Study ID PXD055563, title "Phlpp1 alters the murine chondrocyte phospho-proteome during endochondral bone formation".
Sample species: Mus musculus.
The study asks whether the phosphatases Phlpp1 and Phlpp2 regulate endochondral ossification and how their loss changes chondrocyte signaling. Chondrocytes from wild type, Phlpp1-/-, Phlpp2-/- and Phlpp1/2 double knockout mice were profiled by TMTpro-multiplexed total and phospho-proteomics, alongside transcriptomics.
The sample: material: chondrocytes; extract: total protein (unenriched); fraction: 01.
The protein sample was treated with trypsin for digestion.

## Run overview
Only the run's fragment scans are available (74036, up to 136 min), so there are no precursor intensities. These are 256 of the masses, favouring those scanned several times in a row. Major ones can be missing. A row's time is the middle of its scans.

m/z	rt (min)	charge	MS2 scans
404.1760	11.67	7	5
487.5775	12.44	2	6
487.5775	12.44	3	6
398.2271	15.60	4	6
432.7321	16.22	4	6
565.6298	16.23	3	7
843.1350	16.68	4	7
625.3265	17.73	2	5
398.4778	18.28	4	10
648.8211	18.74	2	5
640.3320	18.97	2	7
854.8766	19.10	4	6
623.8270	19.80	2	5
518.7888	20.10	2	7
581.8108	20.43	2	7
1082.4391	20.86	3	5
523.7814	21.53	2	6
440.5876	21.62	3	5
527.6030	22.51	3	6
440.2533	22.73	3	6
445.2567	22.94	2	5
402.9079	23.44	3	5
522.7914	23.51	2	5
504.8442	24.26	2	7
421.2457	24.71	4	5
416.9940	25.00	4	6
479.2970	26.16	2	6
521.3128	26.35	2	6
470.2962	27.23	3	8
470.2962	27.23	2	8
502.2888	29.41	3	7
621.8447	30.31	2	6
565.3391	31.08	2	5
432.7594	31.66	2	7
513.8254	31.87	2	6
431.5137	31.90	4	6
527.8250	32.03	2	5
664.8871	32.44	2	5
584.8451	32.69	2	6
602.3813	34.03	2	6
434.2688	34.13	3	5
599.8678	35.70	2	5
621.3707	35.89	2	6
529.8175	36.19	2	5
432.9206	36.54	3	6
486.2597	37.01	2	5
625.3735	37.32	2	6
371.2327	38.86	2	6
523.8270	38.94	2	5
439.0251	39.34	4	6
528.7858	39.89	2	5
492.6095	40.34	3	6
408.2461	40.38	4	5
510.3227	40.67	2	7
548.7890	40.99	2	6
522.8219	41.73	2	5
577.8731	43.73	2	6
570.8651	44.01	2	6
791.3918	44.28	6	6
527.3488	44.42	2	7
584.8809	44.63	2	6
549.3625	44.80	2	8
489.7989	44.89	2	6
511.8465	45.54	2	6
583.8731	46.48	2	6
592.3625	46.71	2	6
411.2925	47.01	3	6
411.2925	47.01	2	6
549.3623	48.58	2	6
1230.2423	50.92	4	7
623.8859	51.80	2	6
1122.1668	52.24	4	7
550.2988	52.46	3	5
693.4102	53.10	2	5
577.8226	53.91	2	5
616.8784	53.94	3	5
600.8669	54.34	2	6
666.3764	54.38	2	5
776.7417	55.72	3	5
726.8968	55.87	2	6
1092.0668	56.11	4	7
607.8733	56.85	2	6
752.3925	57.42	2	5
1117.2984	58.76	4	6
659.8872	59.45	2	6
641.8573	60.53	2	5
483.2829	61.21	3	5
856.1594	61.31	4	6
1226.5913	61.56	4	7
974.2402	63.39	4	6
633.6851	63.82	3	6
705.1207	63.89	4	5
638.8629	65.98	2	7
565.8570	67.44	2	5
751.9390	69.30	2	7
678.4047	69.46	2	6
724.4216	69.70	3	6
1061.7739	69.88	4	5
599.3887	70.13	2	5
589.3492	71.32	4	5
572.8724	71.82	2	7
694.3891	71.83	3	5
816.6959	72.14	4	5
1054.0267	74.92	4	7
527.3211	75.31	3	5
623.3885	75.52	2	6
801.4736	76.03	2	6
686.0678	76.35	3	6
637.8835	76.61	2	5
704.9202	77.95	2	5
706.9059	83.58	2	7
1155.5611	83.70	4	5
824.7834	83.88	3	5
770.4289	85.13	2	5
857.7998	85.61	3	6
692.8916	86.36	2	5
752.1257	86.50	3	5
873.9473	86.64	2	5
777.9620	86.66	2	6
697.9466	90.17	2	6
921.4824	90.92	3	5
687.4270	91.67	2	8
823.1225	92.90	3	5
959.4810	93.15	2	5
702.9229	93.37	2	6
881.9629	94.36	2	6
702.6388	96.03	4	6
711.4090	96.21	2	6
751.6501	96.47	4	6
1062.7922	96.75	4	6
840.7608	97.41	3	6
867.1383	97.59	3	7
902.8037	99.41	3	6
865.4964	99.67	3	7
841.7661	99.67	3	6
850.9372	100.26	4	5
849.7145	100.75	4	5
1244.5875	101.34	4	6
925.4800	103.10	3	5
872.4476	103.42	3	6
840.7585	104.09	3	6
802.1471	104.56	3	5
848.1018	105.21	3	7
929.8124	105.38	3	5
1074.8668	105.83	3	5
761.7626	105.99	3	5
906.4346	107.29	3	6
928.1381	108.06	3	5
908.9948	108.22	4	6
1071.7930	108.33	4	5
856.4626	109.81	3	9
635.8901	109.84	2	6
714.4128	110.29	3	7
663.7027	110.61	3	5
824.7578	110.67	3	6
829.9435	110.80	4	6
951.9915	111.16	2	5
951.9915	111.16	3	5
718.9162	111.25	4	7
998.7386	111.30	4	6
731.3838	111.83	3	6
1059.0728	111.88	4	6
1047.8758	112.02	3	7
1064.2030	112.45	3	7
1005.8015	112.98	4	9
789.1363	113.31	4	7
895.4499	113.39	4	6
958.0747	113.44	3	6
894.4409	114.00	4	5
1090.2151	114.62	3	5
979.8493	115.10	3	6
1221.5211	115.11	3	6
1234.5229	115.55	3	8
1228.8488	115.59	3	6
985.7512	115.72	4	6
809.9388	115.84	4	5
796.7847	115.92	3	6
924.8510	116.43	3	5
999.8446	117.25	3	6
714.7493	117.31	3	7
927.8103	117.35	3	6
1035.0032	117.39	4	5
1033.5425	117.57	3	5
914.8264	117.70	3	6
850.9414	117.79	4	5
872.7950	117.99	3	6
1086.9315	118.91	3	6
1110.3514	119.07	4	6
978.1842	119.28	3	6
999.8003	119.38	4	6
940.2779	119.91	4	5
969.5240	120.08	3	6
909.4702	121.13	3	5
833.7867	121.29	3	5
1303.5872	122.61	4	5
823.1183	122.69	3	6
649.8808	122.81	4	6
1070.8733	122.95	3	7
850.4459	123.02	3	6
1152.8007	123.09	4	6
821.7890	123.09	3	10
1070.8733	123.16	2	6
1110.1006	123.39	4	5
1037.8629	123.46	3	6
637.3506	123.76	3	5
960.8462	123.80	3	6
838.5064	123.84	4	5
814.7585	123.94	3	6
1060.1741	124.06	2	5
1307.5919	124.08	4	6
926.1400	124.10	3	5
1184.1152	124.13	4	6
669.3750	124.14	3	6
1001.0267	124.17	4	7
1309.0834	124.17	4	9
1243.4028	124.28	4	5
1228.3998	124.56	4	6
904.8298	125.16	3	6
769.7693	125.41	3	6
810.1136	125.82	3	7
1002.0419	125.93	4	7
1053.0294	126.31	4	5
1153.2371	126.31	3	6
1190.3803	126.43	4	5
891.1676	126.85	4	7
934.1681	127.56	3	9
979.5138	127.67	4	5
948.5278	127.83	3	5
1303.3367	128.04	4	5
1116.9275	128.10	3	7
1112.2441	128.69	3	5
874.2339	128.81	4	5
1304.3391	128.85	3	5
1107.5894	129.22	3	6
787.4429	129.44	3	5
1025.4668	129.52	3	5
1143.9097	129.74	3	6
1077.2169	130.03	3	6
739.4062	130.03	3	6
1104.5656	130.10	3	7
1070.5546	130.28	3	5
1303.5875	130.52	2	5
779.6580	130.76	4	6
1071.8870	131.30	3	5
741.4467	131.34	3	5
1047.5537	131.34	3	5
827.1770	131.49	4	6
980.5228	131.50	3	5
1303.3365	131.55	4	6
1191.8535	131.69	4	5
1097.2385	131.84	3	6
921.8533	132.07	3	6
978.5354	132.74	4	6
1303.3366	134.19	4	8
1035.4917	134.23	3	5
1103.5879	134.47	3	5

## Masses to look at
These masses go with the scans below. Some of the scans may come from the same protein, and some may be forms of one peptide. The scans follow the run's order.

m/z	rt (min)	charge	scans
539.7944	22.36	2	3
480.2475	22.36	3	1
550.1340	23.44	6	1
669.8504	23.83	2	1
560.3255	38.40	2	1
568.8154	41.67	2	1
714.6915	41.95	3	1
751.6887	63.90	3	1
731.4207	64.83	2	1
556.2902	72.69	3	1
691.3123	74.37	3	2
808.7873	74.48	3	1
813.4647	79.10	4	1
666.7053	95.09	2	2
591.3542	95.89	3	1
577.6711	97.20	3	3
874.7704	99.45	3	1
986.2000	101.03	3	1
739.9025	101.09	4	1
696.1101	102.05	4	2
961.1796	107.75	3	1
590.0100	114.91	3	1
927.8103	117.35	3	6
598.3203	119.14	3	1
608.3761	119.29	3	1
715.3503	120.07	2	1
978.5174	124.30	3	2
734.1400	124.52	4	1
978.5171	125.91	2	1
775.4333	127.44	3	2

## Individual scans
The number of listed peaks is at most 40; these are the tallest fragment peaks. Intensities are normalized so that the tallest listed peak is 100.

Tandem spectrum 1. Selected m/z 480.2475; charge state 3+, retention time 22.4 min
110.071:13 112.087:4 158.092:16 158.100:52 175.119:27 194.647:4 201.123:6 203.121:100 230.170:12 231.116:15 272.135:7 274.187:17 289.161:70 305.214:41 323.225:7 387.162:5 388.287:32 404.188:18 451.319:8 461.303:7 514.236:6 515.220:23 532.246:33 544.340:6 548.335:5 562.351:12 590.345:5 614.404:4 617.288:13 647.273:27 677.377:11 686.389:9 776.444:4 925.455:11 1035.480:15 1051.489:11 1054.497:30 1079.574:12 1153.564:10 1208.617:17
Fragment matches:
y1 +R	175.119
y3 +GG	289.161
y4 +D	404.188
y5 +Q	532.246
y6 +D	647.273
y7 +K(tmtpro)	1079.574
y8 +E	1208.617
b2 +MV	231.116
y1-17	158.092
y3-17	272.135
y4-17	387.162
y5-18	514.236
y5-17	515.220
a2	203.121
int(EK(tmtpro)-18)	544.340
int(K(tmtpro)D)	548.335
int(EK(tmtpro))	562.351
int(EK(tmtpro)D)	677.377
int(VEK(tmtpro)D)	776.444
Imm-R-17	112.087
whole tag	305.214
Shortlist:
* MVEK(tmtpro)DQDGGR (prob. 99%)

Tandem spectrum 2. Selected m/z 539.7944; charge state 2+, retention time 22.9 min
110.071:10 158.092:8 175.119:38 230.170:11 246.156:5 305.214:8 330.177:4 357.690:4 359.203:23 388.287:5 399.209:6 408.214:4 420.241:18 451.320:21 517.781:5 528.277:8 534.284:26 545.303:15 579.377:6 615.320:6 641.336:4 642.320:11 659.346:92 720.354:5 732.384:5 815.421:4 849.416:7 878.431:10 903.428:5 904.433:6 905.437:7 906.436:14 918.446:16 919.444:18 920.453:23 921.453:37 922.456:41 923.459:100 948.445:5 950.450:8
Fragment matches:
y1 +R	175.119
y2 +A	246.156
y5 +PTT	545.303
y6 +N	659.346
y6^2+	330.177
b1 +(tmtpro)-D	420.241
b2 +N	534.284
b4 +PT	732.384
y1-17	158.092
y5-17	528.277
y6-18	641.336
y6-17	642.320
b5-18	815.421
whole tag	305.214
Shortlist:
* (tmtpro)-DNPTTAR (prob. 98%)

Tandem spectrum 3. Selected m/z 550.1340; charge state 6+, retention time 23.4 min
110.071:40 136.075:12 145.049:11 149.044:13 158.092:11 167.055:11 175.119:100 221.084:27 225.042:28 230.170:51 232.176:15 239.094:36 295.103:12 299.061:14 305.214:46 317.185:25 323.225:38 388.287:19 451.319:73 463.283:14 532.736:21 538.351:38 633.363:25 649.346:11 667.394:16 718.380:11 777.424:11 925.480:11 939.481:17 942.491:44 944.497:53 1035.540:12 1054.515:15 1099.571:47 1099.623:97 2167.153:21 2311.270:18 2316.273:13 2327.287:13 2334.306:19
Fragment matches: -
Shortlist: no confident match

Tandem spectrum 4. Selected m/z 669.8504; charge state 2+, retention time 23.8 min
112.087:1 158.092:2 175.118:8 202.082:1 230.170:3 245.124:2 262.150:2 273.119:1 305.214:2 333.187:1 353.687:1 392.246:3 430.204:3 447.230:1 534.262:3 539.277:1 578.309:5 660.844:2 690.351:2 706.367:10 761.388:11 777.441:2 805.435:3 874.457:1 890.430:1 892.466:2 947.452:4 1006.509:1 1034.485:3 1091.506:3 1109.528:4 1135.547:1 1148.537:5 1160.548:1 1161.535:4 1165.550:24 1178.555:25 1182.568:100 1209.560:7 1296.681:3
Fragment matches:
y1 +R	175.118
y2 +S	262.150
y3 +A	333.187
y4 +N	447.230
y5 +S	534.262
y7 +GV	690.351
y8 +A	761.388
y9 +E	890.430
y10 +G	947.452
b1 +(tmtpro)-S	392.246
b3 +GE	578.309
b5 +AG	706.367
b6 +V	805.435
b7 +S	892.466
b8 +N	1006.509
y1-17	158.092
y2-17	245.124
y4-17	430.204
b7-18	874.457
a6	777.441
precursor-18^2+	660.844
int(SNA)	273.119
Imm-R-17	112.087
whole tag	305.214
Shortlist:
* (tmtpro)-SGEAGVSNASR (prob. 99%)

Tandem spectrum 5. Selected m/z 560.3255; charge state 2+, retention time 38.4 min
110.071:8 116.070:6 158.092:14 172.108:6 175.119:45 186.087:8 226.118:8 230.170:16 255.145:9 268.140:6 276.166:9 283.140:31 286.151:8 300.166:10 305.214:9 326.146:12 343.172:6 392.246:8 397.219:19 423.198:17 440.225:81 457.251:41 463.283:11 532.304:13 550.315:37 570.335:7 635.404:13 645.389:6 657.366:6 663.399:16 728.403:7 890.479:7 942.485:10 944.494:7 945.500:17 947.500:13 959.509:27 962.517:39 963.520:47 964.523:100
Fragment matches:
y1 +R	175.119
y4 +PGQ	457.251
y5 +L	570.335
y6 +S	657.366
y7 +A	728.403
b1 +(tmtpro)-S	392.246
b2 +A	463.283
b3 +S	550.315
b4 +L	663.399
y1-17	158.092
y2-17	286.151
y3-17	343.172
y4-17	440.225
b3-18	532.304
b4-18	645.389
a4	635.404
int(GQ)	186.087
int(PGQ)	283.140
whole tag	305.214
Shortlist:
* (tmtpro)-SASLPGQR (prob. 99%)

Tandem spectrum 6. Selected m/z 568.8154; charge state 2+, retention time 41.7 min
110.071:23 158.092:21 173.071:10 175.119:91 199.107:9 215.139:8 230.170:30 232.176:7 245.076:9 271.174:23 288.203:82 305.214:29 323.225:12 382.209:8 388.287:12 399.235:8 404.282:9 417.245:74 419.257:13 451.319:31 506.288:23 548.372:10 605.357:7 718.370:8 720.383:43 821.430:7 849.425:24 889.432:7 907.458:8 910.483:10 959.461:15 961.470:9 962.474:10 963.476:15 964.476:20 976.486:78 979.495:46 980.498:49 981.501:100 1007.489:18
Fragment matches:
y1 +R	175.119
y2 +L	288.203
y3 +E	417.245
y6 +SVD	718.370
b1 +(tmtpro)-N	419.257
b2 +S	506.288
b3 +V	605.357
b4 +D	720.383
b5 +E	849.425
y1-17	158.092
y2-17	271.174
y3-18	399.235
a5	821.430
int(DE)	245.076
whole tag	305.214
Shortlist:
* (tmtpro)-NSVDELR (prob. 99%)

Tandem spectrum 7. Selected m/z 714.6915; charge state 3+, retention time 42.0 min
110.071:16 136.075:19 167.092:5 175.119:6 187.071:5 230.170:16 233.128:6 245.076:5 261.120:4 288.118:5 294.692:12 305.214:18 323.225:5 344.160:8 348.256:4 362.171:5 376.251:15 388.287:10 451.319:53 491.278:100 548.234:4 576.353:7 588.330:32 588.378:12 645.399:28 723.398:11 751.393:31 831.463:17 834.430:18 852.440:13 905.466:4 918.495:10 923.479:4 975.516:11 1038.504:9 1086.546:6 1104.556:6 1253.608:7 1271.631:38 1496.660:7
Fragment matches:
y1 +K(tmtpro)	451.319
y2 +H	588.378
y2^2+	294.692
y3 +G	645.399
y5 +GE	831.463
y6 +S	918.495
y7 +G	975.516
y8 +E	1104.556
b1 +(tmtpro)-A	376.251
b2 +D	491.278
b3 +P	588.330
b4 +Y	751.393
b5 +T	852.440
b6 +A	923.479
b7 +D	1038.504
y8-18	1086.546
b5-18	834.430
b6-18	905.466
a1	348.256
a4	723.398
int(AD)	187.071
int(DE)	245.076
int(TAD)	288.118
int(PYT-18)	344.160
int(PYT)	362.171
int(PYTAD)	548.234
Imm-H	110.071
Imm-Y	136.075
whole tag	305.214
Shortlist:
* (tmtpro)-ADPYTADEGSGEGHK(tmtpro) (prob. 99%)

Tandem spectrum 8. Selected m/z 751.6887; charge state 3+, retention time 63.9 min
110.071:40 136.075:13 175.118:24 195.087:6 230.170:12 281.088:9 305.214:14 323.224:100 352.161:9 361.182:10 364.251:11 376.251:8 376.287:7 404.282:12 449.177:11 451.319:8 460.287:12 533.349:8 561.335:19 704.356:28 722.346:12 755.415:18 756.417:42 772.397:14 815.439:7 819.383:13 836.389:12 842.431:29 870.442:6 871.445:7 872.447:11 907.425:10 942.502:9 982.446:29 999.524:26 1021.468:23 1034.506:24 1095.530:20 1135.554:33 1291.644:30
Fragment matches:
y1 +R	175.118
y3 +GE	361.182
y6 +LTE	704.356
y7 +D	819.383
y8 +Y	982.446
y9 +L	1095.530
b1 +(tmtpro)-A	376.251
b4 +C(cam)AD	722.346
b6 +GG	836.389
b7 +A	907.425
b8 +N	1021.468
Imm-H	110.071
Imm-Y	136.075
whole tag	305.214
Shortlist:
* (tmtpro)-AC(cam)ADGGANHLYDLTEGER (prob. 99%)

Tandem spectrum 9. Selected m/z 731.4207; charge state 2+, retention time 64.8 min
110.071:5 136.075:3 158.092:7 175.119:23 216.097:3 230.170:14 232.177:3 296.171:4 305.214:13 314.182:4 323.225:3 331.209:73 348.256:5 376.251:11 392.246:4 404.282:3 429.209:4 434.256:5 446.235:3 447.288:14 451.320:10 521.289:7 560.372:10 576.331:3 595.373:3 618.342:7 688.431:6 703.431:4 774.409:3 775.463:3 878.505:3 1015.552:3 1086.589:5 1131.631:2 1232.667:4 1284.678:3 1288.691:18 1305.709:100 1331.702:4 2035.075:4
Fragment matches:
y1 +R	175.119
y3 +GV	331.209
y4 +D	446.235
y7 +SQL	774.409
y9 +IQ	1015.552
y10 +A	1086.589
b1 +(tmtpro)-A	376.251
b2 +A	447.288
b3 +I	560.372
b4 +Q	688.431
b5 +S	775.463
b8 +QLD	1131.631
y1-17	158.092
y3-17	314.182
y4-17	429.209
a1	348.256
int(QS)	216.097
whole tag	305.214
Shortlist:
* (tmtpro)-AAIQSQLDGVR (prob. 99%)

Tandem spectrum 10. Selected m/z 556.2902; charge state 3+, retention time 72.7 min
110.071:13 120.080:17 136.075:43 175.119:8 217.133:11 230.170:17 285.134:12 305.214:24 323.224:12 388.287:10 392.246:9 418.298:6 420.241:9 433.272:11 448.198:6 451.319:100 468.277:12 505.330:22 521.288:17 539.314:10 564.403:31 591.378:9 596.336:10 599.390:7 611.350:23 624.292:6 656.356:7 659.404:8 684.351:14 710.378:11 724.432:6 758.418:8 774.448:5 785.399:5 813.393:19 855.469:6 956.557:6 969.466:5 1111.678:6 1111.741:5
Fragment matches:
y1 +K(tmtpro)	451.319
y2 +L	564.403
b2 +FH	285.134
b3 +Y	448.198
Imm-H	110.071
Imm-F	120.080
Imm-Y	136.075
whole tag	305.214
Shortlist:
* FHYGFNSSYLK(tmtpro) (prob. 60%)

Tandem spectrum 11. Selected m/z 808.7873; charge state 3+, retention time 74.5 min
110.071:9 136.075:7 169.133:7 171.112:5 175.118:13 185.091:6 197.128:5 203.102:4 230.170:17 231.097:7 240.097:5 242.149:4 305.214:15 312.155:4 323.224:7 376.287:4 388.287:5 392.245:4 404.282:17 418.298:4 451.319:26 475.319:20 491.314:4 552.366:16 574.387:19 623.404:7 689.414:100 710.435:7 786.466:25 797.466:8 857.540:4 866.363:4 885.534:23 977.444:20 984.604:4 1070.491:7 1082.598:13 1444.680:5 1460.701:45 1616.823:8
Fragment matches:
y1 +K(tmtpro)	451.319
y2 +T	552.366
y3 +A	623.404
y4 +S	710.435
y5 +S	797.466
y8 +PST	1082.598
b1 +(tmtpro)-V	404.282
b2 +A	475.319
b3 +V	574.387
b4 +D	689.414
b5 +P	786.466
b6 +V	885.534
b7 +V	984.604
a1	376.287
a6	857.540
int(PV-28)	169.133
int(AV)	171.112
int(PS)	185.091
int(PV)	197.128
int(TE-28)	203.102
int(TE)	231.097
int(VDP)	312.155
whole tag	305.214
Shortlist:
* (tmtpro)-VAVDPVVTEQPSTSSATK(tmtpro) (prob. 99%)

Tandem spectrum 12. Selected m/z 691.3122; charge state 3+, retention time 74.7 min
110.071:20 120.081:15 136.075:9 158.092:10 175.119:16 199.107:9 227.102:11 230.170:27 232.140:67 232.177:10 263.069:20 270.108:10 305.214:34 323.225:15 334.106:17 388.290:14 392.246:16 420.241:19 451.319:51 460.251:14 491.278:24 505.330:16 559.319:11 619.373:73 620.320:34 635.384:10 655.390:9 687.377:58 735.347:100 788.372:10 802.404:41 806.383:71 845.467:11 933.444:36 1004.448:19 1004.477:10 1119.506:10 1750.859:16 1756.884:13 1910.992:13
Fragment matches:
y1 +R	175.119
y2 +G	232.140
y4 +LD	460.251
y5 +V	559.319
y7 +GA	687.377
y8 +D	802.404
y9 +M	933.444
y10 +A	1004.477
y11 +D	1119.506
b1 +(tmtpro)-D	420.241
b2 +A	491.278
b3 +E	620.320
b4 +D	735.347
b5 +A	806.383
y1-17	158.092
b5-18	788.372
b7-64	1004.448
a1	392.246
int(M(ox)D)	263.069
int(DAM(ox))	334.106
whole tag	305.214
Shortlist:
* (tmtpro)-DAEDAM(ox)DAMDGAVLDGR (prob. 99%)

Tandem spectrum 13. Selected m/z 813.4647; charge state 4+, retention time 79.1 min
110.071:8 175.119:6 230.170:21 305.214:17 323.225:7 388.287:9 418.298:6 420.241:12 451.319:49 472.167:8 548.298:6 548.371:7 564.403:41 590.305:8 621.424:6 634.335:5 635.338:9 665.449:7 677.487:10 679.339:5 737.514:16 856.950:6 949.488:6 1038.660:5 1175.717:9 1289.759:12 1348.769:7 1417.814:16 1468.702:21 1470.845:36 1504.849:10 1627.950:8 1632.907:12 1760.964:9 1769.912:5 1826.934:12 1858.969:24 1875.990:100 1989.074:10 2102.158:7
Fragment matches:
y1 +K(tmtpro)	451.319
y2 +L	564.403
y3 +I	677.487
b1 +(tmtpro)-K(tmtpro)	737.514
b4 +PFG	1038.660
b5 +H	1175.717
b6 +N	1289.759
b7 +Q	1417.814
b8 +S	1504.849
b9 +Q	1632.907
b10 +Q	1760.964
b11 +D	1875.990
b12 +I	1989.074
b13 +L	2102.158
b11-17	1858.969
Imm-H	110.071
whole tag	305.214
Shortlist:
* (tmtpro)-K(tmtpro)PFGHNQSQQDILQENTILK(tmtpro) (prob. 99%)

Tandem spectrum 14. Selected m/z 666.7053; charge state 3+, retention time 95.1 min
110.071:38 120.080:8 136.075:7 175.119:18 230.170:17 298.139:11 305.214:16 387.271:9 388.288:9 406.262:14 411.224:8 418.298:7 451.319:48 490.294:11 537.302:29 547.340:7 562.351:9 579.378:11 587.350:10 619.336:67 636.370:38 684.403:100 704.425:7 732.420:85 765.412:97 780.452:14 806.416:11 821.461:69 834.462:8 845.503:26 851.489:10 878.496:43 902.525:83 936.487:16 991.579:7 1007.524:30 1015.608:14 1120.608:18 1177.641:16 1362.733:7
Fragment matches:
y1 +R	175.119
y3 +LV	387.271
y5 +AE	587.350
y6 +P	684.403
y7 +H	821.461
y8 +D	936.487
y9 +A	1007.524
y10 +I	1120.608
y12 +EI	1362.733
b1 +(tmtpro)-T	406.262
b2 +M	537.302
b3 +V	636.370
b4 +E	765.412
b5 +I	878.496
b6 +I	991.579
b8 +AD	1177.641
b12^2+	806.416
int(PAE)	298.139
int(PAEL)	411.224
Imm-H	110.071
whole tag	305.214
Shortlist:
* (tmtpro)-TMVEIIADHPAELVR (prob. 99%)
Probably mixed in: (tmtpro)-GQELIGLMANSQK(tmtpro), charge 3, m/z 666.38; its peaks: y1 451.319, b2 490.294, y2 579.378, b3 619.336, b4 732.420, y4 780.452, b5 845.503, y5 851.489, b6 902.525, b7 1015.608

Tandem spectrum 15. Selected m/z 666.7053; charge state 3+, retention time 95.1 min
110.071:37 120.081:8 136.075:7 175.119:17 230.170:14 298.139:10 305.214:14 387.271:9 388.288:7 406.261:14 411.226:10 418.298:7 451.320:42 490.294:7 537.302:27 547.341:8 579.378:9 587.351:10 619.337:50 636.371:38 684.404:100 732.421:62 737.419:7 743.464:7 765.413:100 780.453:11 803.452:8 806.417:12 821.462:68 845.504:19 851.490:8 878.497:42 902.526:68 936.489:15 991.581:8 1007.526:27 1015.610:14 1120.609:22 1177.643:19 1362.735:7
The same precursor as scan 14 and at about the same time. Recurring here: that scan's y3, y5, y6, y7, y8, y9, y10 and y12.
Fragment matches:
y1 +R	175.119
y3 +LV	387.271
y5 +AE	587.351
y6 +P	684.404
y7 +H	821.462
y8 +D	936.489
y9 +A	1007.526
y10 +I	1120.609
y12 +EI	1362.735
b1 +(tmtpro)-T	406.261
b2 +M	537.302
b3 +V	636.371
b4 +E	765.413
b5 +I	878.497
b6 +I	991.581
b8 +AD	1177.643
b12^2+	806.417
y7-18	803.452
a4	737.419
int(PAE)	298.139
int(PAEL)	411.226
Imm-H	110.071
whole tag	305.214
Shortlist:
* (tmtpro)-TMVEIIADHPAELVR (prob. 99%)
Probably mixed in: (tmtpro)-GQELIGLMANSQK(tmtpro), charge 3, m/z 666.38; its peaks: y1 451.320, b2 490.294, y2 579.378, b3 619.337, b4 732.421, y4 780.453, b5 845.504, y5 851.490, b6 902.526, b7 1015.610

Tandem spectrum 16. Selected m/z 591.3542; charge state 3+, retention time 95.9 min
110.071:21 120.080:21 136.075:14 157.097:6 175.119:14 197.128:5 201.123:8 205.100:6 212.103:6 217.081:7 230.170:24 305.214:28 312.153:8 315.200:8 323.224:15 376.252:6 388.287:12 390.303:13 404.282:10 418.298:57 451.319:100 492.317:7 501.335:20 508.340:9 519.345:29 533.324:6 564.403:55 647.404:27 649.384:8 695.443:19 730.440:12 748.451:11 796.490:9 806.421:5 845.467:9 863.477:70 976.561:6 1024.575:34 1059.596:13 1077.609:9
Fragment matches:
y1 +K(tmtpro)	451.319
y2 +L	564.403
y3 +M	695.443
y4 +T	796.490
b1 +(tmtpro)-I	418.298
b2 +T	519.345
b3 +Q	647.404
b4 +T	748.451
b5 +D	863.477
b6 +L	976.561
b7 +T	1077.609
b2-18	501.335
b4-18	730.440
b5-18	845.467
b7-18	1059.596
a1	390.303
int(TD)	217.081
whole tag	305.214
Shortlist:
* (tmtpro)-ITQTDLTMLK(tmtpro) (prob. 99%)

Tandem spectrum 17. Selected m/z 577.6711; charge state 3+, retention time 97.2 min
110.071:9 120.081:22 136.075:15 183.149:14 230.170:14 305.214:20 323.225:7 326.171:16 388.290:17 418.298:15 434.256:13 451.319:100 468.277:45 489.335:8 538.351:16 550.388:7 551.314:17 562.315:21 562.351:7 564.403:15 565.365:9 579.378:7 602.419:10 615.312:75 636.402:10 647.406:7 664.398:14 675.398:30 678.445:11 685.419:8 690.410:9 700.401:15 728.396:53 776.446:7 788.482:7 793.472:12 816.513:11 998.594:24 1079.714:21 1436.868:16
Fragment matches:
y1 +K(tmtpro)	451.319
y2 +L	564.403
y3 +N	678.445
y4 +D	793.472
b1 +(tmtpro)-Y	468.277
b2 +M(ox)	615.312
b3 +L	728.396
y4-17	776.446
b2-64	551.314
b3-64	664.398
a3	700.401
int(PLD)	326.171
Imm-Y	136.075
whole tag	305.214
Shortlist:
* (tmtpro)-YM(ox)LPLDNLK(tmtpro) (prob. 99%)

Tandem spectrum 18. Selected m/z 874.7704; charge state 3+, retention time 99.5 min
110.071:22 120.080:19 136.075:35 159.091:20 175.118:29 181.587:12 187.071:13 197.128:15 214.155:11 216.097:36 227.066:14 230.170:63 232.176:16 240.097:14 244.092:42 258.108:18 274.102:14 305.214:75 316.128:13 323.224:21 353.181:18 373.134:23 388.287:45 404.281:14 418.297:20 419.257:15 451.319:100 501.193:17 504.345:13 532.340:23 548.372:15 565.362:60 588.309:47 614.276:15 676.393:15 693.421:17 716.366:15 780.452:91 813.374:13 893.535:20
Fragment matches:
y1 +K(tmtpro)	451.319
y2 +N	565.362
y3 +Q	693.421
y4 +S	780.452
y5 +I	893.535
b2 +DQ	244.092
b3 +E	373.134
b4 +Q	501.193
b5 +L	614.276
b7 +QA	813.374
y3-17	676.393
b2-17	227.066
a2	216.097
int(EG)	187.071
int(QE-18)	240.097
int(QE)	258.108
int(SEG)	274.102
int(WE)	316.128
Imm-W	159.091
whole tag	305.214
Shortlist:
* DQEQLQAWESEGLSQISQNK(tmtpro) (prob. 99%)

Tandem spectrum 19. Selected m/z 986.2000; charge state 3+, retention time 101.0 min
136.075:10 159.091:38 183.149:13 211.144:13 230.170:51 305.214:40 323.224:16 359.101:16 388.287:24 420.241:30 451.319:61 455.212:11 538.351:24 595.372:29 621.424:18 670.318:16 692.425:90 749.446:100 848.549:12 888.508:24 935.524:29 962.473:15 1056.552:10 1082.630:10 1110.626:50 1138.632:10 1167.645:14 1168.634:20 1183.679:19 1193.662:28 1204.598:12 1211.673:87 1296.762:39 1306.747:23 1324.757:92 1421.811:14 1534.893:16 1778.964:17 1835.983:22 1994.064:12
Fragment matches:
y1 +K(tmtpro)	451.319
y2 +S	538.351
y3 +G	595.372
y4 +P	692.425
y5 +G	749.446
y6 +W	935.524
b1 +(tmtpro)-D	420.241
b4 +K(tmtpro)EE	1110.626
b5 +T	1211.673
b6 +L	1324.757
b7 +P	1421.811
b8 +L	1534.893
b10 +ED	1778.964
b11 +G	1835.983
b5-18	1193.662
b6-18	1306.747
a4	1082.630
a5	1183.679
a6	1296.762
int(LP-28)	183.149
int(LP)	211.144
int(PLED)	455.212
Imm-W	159.091
whole tag	305.214
Shortlist:
* (tmtpro)-DK(tmtpro)EETLPLEDGWWGPGSK(tmtpro) (prob. 99%)

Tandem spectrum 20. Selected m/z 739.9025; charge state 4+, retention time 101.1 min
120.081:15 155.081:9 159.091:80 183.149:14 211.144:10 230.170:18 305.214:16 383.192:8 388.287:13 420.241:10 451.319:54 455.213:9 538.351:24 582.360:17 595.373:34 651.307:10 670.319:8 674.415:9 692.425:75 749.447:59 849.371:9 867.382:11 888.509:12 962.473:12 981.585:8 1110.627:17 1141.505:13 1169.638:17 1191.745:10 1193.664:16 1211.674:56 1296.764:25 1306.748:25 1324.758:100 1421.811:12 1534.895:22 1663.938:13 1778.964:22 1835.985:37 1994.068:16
Same neutral mass as scan 19, in a different charge state and at about the same time. The peaks in common include scan 19's b8, b10, b11, y1, y2, y3, y4 and y5.
Fragment matches:
y1 +K(tmtpro)	451.319
y2 +S	538.351
y3 +G	595.373
y4 +P	692.425
y5 +G	749.447
b1 +(tmtpro)-D	420.241
b3 +K(tmtpro)E	981.585
b4 +E	1110.627
b5 +T	1211.674
b6 +L	1324.758
b7 +P	1421.811
b8 +L	1534.895
b9 +E	1663.938
b10 +D	1778.964
b11 +G	1835.985
y4-18	674.415
b5-18	1193.664
b6-18	1306.748
a6	1296.764
int(GP)	155.081
int(LP-28)	183.149
int(LP)	211.144
int(PLED)	455.213
Imm-W	159.091
whole tag	305.214
Shortlist:
* (tmtpro)-DK(tmtpro)EETLPLEDGWWGPGSK(tmtpro) (prob. 99%)

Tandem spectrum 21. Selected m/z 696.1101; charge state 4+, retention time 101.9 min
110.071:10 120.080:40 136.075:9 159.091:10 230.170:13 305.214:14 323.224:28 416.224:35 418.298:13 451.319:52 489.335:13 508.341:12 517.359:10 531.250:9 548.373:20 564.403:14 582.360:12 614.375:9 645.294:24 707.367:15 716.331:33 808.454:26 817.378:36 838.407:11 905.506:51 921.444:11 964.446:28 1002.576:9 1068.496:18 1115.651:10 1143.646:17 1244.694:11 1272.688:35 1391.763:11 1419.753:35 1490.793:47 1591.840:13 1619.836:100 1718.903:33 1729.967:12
Fragment matches:
y4	416.224
y5 +D	531.250
y6 +N	645.294
y7 +A	716.331
y8 +T	817.378
y9 +F	964.446
b8	1143.646
b9 +E	1272.688
b10 +F	1419.753
b11 +A	1490.793
b12 +E	1619.836
b13 +V	1718.903
a8	1115.651
a9	1244.694
a10	1391.763
a12	1591.840
Imm-H	110.071
Imm-F	120.080
whole tag	305.214
Shortlist:
* (tmtpro)-SLGISPFHEFAEVVFTANDSGPR (prob. 98%)

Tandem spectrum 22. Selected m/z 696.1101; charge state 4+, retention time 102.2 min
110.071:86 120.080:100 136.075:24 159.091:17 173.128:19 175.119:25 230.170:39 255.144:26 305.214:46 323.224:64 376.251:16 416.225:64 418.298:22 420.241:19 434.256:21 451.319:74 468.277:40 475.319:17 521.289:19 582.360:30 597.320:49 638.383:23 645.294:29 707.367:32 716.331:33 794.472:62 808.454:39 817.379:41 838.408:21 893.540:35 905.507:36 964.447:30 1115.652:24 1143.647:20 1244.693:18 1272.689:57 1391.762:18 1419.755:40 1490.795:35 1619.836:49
The same precursor as scan 21 and at about the same time. Recurring here: scan 21's b10, b11, b12, y4, y6, y7, y8 and y9.
Fragment matches:
y1 +R	175.119
y4 +SGP	416.225
y6 +ND	645.294
y7 +A	716.331
y8 +T	817.379
y9 +F	964.447
b8	1143.647
b9 +E	1272.689
b10 +F	1419.755
b11 +A	1490.795
b12 +E	1619.836
y2-17	255.144
a8	1115.652
a9	1244.693
a10	1391.762
Imm-H	110.071
Imm-F	120.080
whole tag	305.214
Shortlist:
* (tmtpro)-SLGISPFHEFAEVVFTANDSGPR (prob. 98%)

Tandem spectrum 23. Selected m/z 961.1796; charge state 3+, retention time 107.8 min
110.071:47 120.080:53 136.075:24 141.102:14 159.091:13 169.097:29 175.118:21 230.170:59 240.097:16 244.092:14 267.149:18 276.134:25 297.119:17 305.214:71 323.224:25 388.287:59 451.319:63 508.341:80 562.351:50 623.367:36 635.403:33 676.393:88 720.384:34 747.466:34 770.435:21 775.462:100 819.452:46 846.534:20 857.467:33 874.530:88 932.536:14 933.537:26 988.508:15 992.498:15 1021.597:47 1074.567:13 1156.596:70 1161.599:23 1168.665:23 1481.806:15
Fragment matches:
y1 +K(tmtpro)	451.319
y2 +G	508.341
y3 +D	623.367
y4 +F	770.435
y5 +S	857.467
y6 +M	988.508
y8 +PA	1156.596
b2 +K(tmtpro)E	562.351
b3 +N	676.393
b4 +V	775.462
b5 +V	874.530
b6 +F	1021.597
b7 +F	1168.665
b10 +QQG	1481.806
a4	747.466
a5	846.534
int(PA-28)	141.102
int(PA)	169.097
int(EN)	244.092
int(FQ)	276.134
Imm-F	120.080
whole tag	305.214
Shortlist:
* K(tmtpro)ENVVFFQQGMLPAMSFDGK(tmtpro) (prob. 99%)

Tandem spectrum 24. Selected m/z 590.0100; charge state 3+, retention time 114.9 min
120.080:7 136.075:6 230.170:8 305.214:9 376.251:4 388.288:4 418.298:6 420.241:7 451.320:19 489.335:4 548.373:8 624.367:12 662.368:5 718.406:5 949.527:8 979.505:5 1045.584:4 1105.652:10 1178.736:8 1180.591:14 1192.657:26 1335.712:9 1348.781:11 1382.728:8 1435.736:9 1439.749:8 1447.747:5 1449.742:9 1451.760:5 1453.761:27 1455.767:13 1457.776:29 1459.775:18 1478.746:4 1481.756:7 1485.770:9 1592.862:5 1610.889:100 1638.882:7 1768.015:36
Fragment matches: -
Shortlist: not identified

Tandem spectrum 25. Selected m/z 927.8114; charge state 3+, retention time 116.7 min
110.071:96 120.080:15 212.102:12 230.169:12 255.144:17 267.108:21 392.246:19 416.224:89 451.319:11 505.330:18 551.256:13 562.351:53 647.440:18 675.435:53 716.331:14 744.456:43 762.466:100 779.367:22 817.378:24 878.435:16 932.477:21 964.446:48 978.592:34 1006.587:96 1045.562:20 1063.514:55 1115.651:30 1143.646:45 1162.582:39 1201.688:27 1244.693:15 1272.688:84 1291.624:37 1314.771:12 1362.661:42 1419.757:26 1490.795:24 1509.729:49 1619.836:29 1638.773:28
Same neutral mass as scan 21, at another charge, but 15 min later. Recurring here: scan 21's b9, b10, b11, b12, y4, y7, y8 and y9.
Fragment matches:
y4	416.224
y7 +AND	716.331
y8 +T	817.378
y9 +F	964.446
y10 +V	1063.514
y11 +V	1162.582
y12 +E	1291.624
y13 +A	1362.661
y14 +F	1509.729
y15 +E	1638.773
b1 +(tmtpro)-S	392.246
b2 +L	505.330
b3 +G	562.351
b4 +I	675.435
b5 +S	762.466
b7 +PF	1006.587
b8 +H	1143.646
b9 +E	1272.688
b10 +F	1419.757
b11 +A	1490.795
b12 +E	1619.836
y2-17	255.144
b5-18	744.456
a4	647.440
a7	978.592
a8	1115.651
a9	1244.693
int(HE)	267.108
Imm-H	110.071
Imm-F	120.080
Shortlist:
* (tmtpro)-SLGISPFHEFAEVVFTANDSGPR (prob. 99%)

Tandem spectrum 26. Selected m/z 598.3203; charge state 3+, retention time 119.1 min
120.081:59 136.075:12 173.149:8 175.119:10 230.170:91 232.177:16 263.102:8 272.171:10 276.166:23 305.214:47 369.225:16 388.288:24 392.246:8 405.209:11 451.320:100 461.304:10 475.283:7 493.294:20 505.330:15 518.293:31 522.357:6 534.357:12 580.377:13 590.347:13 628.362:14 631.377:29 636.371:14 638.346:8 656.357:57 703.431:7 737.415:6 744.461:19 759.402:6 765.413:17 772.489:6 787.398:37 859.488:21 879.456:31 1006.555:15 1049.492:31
Fragment matches:
y1 +R	175.119
y2 +T	276.166
y3 +E	405.209
y4 +L	518.293
y5 +L	631.377
y6 +L	744.461
y7 +D	859.488
y8 +F	1006.555
b1 +(tmtpro)-S	392.246
b2 +T	493.294
b3 +Y	656.357
b4 +M	787.398
b6 +FD	1049.492
b2-18	475.283
b3-18	638.346
a3	628.362
a4	759.402
int(FD)	263.102
Imm-F	120.081
Imm-Y	136.075
whole tag	305.214
Shortlist:
* (tmtpro)-STYMFDLLLETR (prob. 99%)

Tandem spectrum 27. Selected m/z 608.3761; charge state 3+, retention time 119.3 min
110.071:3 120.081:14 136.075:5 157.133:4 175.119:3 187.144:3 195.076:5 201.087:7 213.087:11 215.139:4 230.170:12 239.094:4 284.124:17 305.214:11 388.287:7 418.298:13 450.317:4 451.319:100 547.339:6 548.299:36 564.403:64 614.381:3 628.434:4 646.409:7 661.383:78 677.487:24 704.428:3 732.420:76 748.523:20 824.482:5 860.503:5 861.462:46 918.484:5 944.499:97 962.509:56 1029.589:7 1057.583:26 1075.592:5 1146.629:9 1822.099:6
Fragment matches:
y1 +K(tmtpro)	451.319
y2 +L	564.403
y3 +L	677.487
y4 +A	748.523
b2 +(tmtpro)-NE	548.299
b3 +L	661.383
b4 +A	732.420
b5 +E	861.462
b6 +T	962.509
b7 +L	1075.592
b8 +A	1146.629
b6-18	944.499
b7-18	1057.583
a4	704.428
int(TL-28)	187.144
int(AE)	201.087
int(TL)	215.139
whole tag	305.214
Shortlist:
* (tmtpro)-NELAETLALLK(tmtpro) (prob. 99%)

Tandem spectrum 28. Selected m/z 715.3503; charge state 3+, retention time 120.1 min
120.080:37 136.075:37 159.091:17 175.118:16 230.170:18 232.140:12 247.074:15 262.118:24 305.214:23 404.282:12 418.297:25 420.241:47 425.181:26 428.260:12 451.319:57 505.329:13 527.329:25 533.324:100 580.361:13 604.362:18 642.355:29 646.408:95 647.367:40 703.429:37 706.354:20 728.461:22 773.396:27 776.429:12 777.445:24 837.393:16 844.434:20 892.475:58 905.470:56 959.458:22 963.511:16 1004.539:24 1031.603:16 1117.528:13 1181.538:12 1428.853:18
Fragment matches:
y1 +R	175.118
y2 +G	232.140
y6	706.354
y7 +M	837.393
b1 +(tmtpro)-L	418.297
b2 +D	533.324
b3 +L	646.408
b4 +M	777.445
b5 +D	892.475
b6 +A	963.511
y4-64	428.260
y5-64	527.329
y6-64	642.355
y7-64	773.396
y8-64	844.434
y9-64	959.458
y11-64	1117.528
a2	505.329
whole tag	305.214
Shortlist:
* (tmtpro)-LDLMDAGTDAMDVLM(ox)GR (prob. 95%)

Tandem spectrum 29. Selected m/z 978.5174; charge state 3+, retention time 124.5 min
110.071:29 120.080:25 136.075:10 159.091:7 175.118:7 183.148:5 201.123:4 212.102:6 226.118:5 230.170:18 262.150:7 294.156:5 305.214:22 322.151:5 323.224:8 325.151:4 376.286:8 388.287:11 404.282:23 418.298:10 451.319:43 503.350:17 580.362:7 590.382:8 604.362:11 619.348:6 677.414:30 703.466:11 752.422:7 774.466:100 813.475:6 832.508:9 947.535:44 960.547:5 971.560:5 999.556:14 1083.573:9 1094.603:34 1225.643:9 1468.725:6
Fragment matches:
y1 +K(tmtpro)	451.319
y2 +E	580.362
y3 +P	677.414
y4 +P	774.466
y5 +W	960.547
b1 +(tmtpro)-V	404.282
b2 +V	503.350
b3 +S	590.382
b4 +L	703.466
b5 +E	832.508
b6 +D	947.535
b7 +F	1094.603
b8 +M	1225.643
b10 +EN	1468.725
a1	376.286
int(SL)	201.123
int(PSH)	322.151
Imm-H	110.071
Imm-F	120.080
Imm-W	159.091
whole tag	305.214
Shortlist:
* (tmtpro)-VVSLEDFMENLAPSHWPPEK(tmtpro) (prob. 99%)

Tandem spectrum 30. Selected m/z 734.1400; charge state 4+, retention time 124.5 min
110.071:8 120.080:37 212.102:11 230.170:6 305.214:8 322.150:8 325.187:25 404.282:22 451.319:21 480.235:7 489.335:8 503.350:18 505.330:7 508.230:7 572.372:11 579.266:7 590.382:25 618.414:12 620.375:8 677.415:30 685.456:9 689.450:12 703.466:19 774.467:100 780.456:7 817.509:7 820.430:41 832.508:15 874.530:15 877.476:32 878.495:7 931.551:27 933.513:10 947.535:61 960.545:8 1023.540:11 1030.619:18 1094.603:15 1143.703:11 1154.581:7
Same neutral mass as scan 29, in a different charge state and at about the same time. Shared peaks include scan 29's b4, b5, b6, b7, y1, y3, y4 and y5.
Fragment matches:
y1 +K(tmtpro)	451.319
y3 +PE	677.415
y4 +P	774.467
y5 +W	960.545
b1 +(tmtpro)-V	404.282
b2 +V	503.350
b3 +S	590.382
b4 +L	703.466
b5 +E	832.508
b6 +D	947.535
b7 +F	1094.603
b3-18	572.372
b4-18	685.456
int(PSH)	322.150
int(PSHW)	508.230
Imm-H	110.071
Imm-F	120.080
whole tag	305.214
Shortlist:
* (tmtpro)-VVSLEDFMENLAPSHWPPEK(tmtpro) (prob. 99%)

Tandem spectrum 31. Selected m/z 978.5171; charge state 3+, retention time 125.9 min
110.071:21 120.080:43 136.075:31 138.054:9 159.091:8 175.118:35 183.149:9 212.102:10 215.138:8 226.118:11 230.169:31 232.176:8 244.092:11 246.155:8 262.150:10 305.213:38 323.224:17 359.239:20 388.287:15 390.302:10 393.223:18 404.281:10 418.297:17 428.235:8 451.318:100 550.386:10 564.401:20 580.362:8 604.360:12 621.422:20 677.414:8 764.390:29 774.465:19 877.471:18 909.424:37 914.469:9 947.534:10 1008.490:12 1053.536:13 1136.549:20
The same precursor as scan 29. The peaks in common include scan 29's b1, b6, y1, y2, y3 and y4.
Fragment matches:
y1 +K(tmtpro)	451.318
y2 +E	580.362
y3 +P	677.414
y4 +P	774.465
b1 +(tmtpro)-V	404.281
b6	947.534
Imm-H	110.071
Imm-F	120.080
Imm-W	159.091
whole tag	305.213
Shortlist:
* (tmtpro)-VVSLEDFMENLAPSHWPPEK(tmtpro) (prob. 90%)

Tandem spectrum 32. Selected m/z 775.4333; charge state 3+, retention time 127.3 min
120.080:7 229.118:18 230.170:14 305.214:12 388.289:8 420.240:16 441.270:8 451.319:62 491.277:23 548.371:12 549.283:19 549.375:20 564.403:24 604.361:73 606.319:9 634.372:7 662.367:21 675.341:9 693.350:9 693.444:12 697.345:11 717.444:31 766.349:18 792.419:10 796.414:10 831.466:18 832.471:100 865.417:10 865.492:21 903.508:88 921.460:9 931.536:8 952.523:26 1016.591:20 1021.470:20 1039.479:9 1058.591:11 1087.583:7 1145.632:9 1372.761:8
Fragment matches:
y1 +K(tmtpro)	451.319
y2 +L	564.403
y3 +E	693.444
y5 +GD	865.492
y6 +S	952.523
b1 +(tmtpro)-D	420.240
b2 +A	491.277
b3 +I	604.361
b4 +L	717.444
b5 +D	832.471
b6 +A	903.508
b7 +L	1016.591
b8 +E	1145.632
b10 +NL	1372.761
int(LD)	229.118
whole tag	305.214
Shortlist:
* (tmtpro)-DAILDALENLSGDELK(tmtpro) (prob. 99%)
Probably mixed in: (tmtpro)-WDC(cam)VSSILQVGGTIIGSAR, charge 3, m/z 775.08; its peaks: b2 606.319, b3 766.349, y9 831.466, b4 865.417, b6 1039.479, y11 1058.591

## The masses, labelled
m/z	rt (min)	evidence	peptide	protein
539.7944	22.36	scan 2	(tmtpro)-DNPTTAR	Uap1
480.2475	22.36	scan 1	MVEK(tmtpro)DQDGGR	Rps19
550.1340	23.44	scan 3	not assigned	-
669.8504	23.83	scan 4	(tmtpro)-SGEAGVSNASR	Phip
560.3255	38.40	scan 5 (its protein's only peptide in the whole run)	(tmtpro)-SASLPGQR	Ccdc137 (rests on one peptide)
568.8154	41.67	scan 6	(tmtpro)-NSVDELR	Usp47 (or a close relative)
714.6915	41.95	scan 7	(tmtpro)-ADPYTADEGSGEGHK(tmtpro)	Usp47
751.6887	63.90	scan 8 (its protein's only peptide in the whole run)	(tmtpro)-AC(cam)ADGGANHLYDLTEGER	Tpk1 (rests on one peptide)
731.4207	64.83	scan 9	(tmtpro)-AAIQSQLDGVR	Exoc3
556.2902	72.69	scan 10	FHYGFNSSYLK(tmtpro) (uncertain)	Ephx1, if the peptide is right
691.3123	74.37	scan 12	(tmtpro)-DAEDAM(ox)DAMDGAVLDGR	Srsf2
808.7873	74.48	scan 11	(tmtpro)-VAVDPVVTEQPSTSSATK(tmtpro)	Phip
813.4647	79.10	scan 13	(tmtpro)-K(tmtpro)PFGHNQSQQDILQENTILK(tmtpro)	Tlk1 (or a close relative)
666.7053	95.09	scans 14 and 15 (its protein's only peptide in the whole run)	(tmtpro)-TMVEIIADHPAELVR	Runx2 (rests on one peptide)
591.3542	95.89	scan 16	(tmtpro)-ITQTDLTMLK(tmtpro)	Tlk1
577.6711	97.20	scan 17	(tmtpro)-YM(ox)LPLDNLK(tmtpro)	Dnm2 (or a close relative)
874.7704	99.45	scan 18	DQEQLQAWESEGLSQISQNK(tmtpro)	Uap1
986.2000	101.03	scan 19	(tmtpro)-DK(tmtpro)EETLPLEDGWWGPGSK(tmtpro)	Ephx1
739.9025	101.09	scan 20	(tmtpro)-DK(tmtpro)EETLPLEDGWWGPGSK(tmtpro)	Ephx1
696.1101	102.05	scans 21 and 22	(tmtpro)-SLGISPFHEFAEVVFTANDSGPR	TTR of Bos taurus, a contaminant
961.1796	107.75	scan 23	K(tmtpro)ENVVFFQQGMLPAMSFDGK(tmtpro)	Uap1
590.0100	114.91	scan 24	not assigned	-
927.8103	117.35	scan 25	(tmtpro)-SLGISPFHEFAEVVFTANDSGPR	TTR of Bos taurus, a contaminant
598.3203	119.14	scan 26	(tmtpro)-STYMFDLLLETR	Usp47
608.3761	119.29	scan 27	(tmtpro)-NELAETLALLK(tmtpro)	Rsf1
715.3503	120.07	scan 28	(tmtpro)-LDLMDAGTDAMDVLM(ox)GR	Dnm1l
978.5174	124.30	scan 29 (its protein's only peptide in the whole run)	(tmtpro)-VVSLEDFMENLAPSHWPPEK(tmtpro)	Pofut1 (rests on one peptide)
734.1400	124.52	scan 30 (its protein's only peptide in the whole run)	(tmtpro)-VVSLEDFMENLAPSHWPPEK(tmtpro)	Pofut1 (rests on one peptide)
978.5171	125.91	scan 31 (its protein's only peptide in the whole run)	(tmtpro)-VVSLEDFMENLAPSHWPPEK(tmtpro)	Pofut1 (rests on one peptide)
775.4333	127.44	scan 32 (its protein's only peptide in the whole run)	(tmtpro)-DAILDALENLSGDELK(tmtpro)	Pycard (rests on one peptide)

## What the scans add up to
- Scans 2, 18 and 23: 3 peptides of UDP-N-acetylhexosamine pyrophosphorylase (Uap1, Q91YN5). These scans cover residues 83-102, 188-207 and 416-422 of its 522 residues.
- Scans 4 and 11: 2 peptides of PH-interacting protein (Phip, Q8VDD9). These scans cover residues 659-669 and 1511-1528 of its 1821 residues.
- Scans 6, 7 and 26: 3 peptides of Ubiquitin carboxyl-terminal hydrolase 47 (Usp47, Q8BY87). These scans cover residues 689-700, 1037-1051 and 1251-1257 of its 1376 residues. 1 of the peptides could also come from a close relative.
- Scans 13 and 16: 2 peptides of Serine/threonine-protein kinase tousled-like 1 (Tlk1, Q8C0V0). These scans cover residues 211-220 and 672-691 of its 766 residues. 1 of the peptides could also come from a close relative.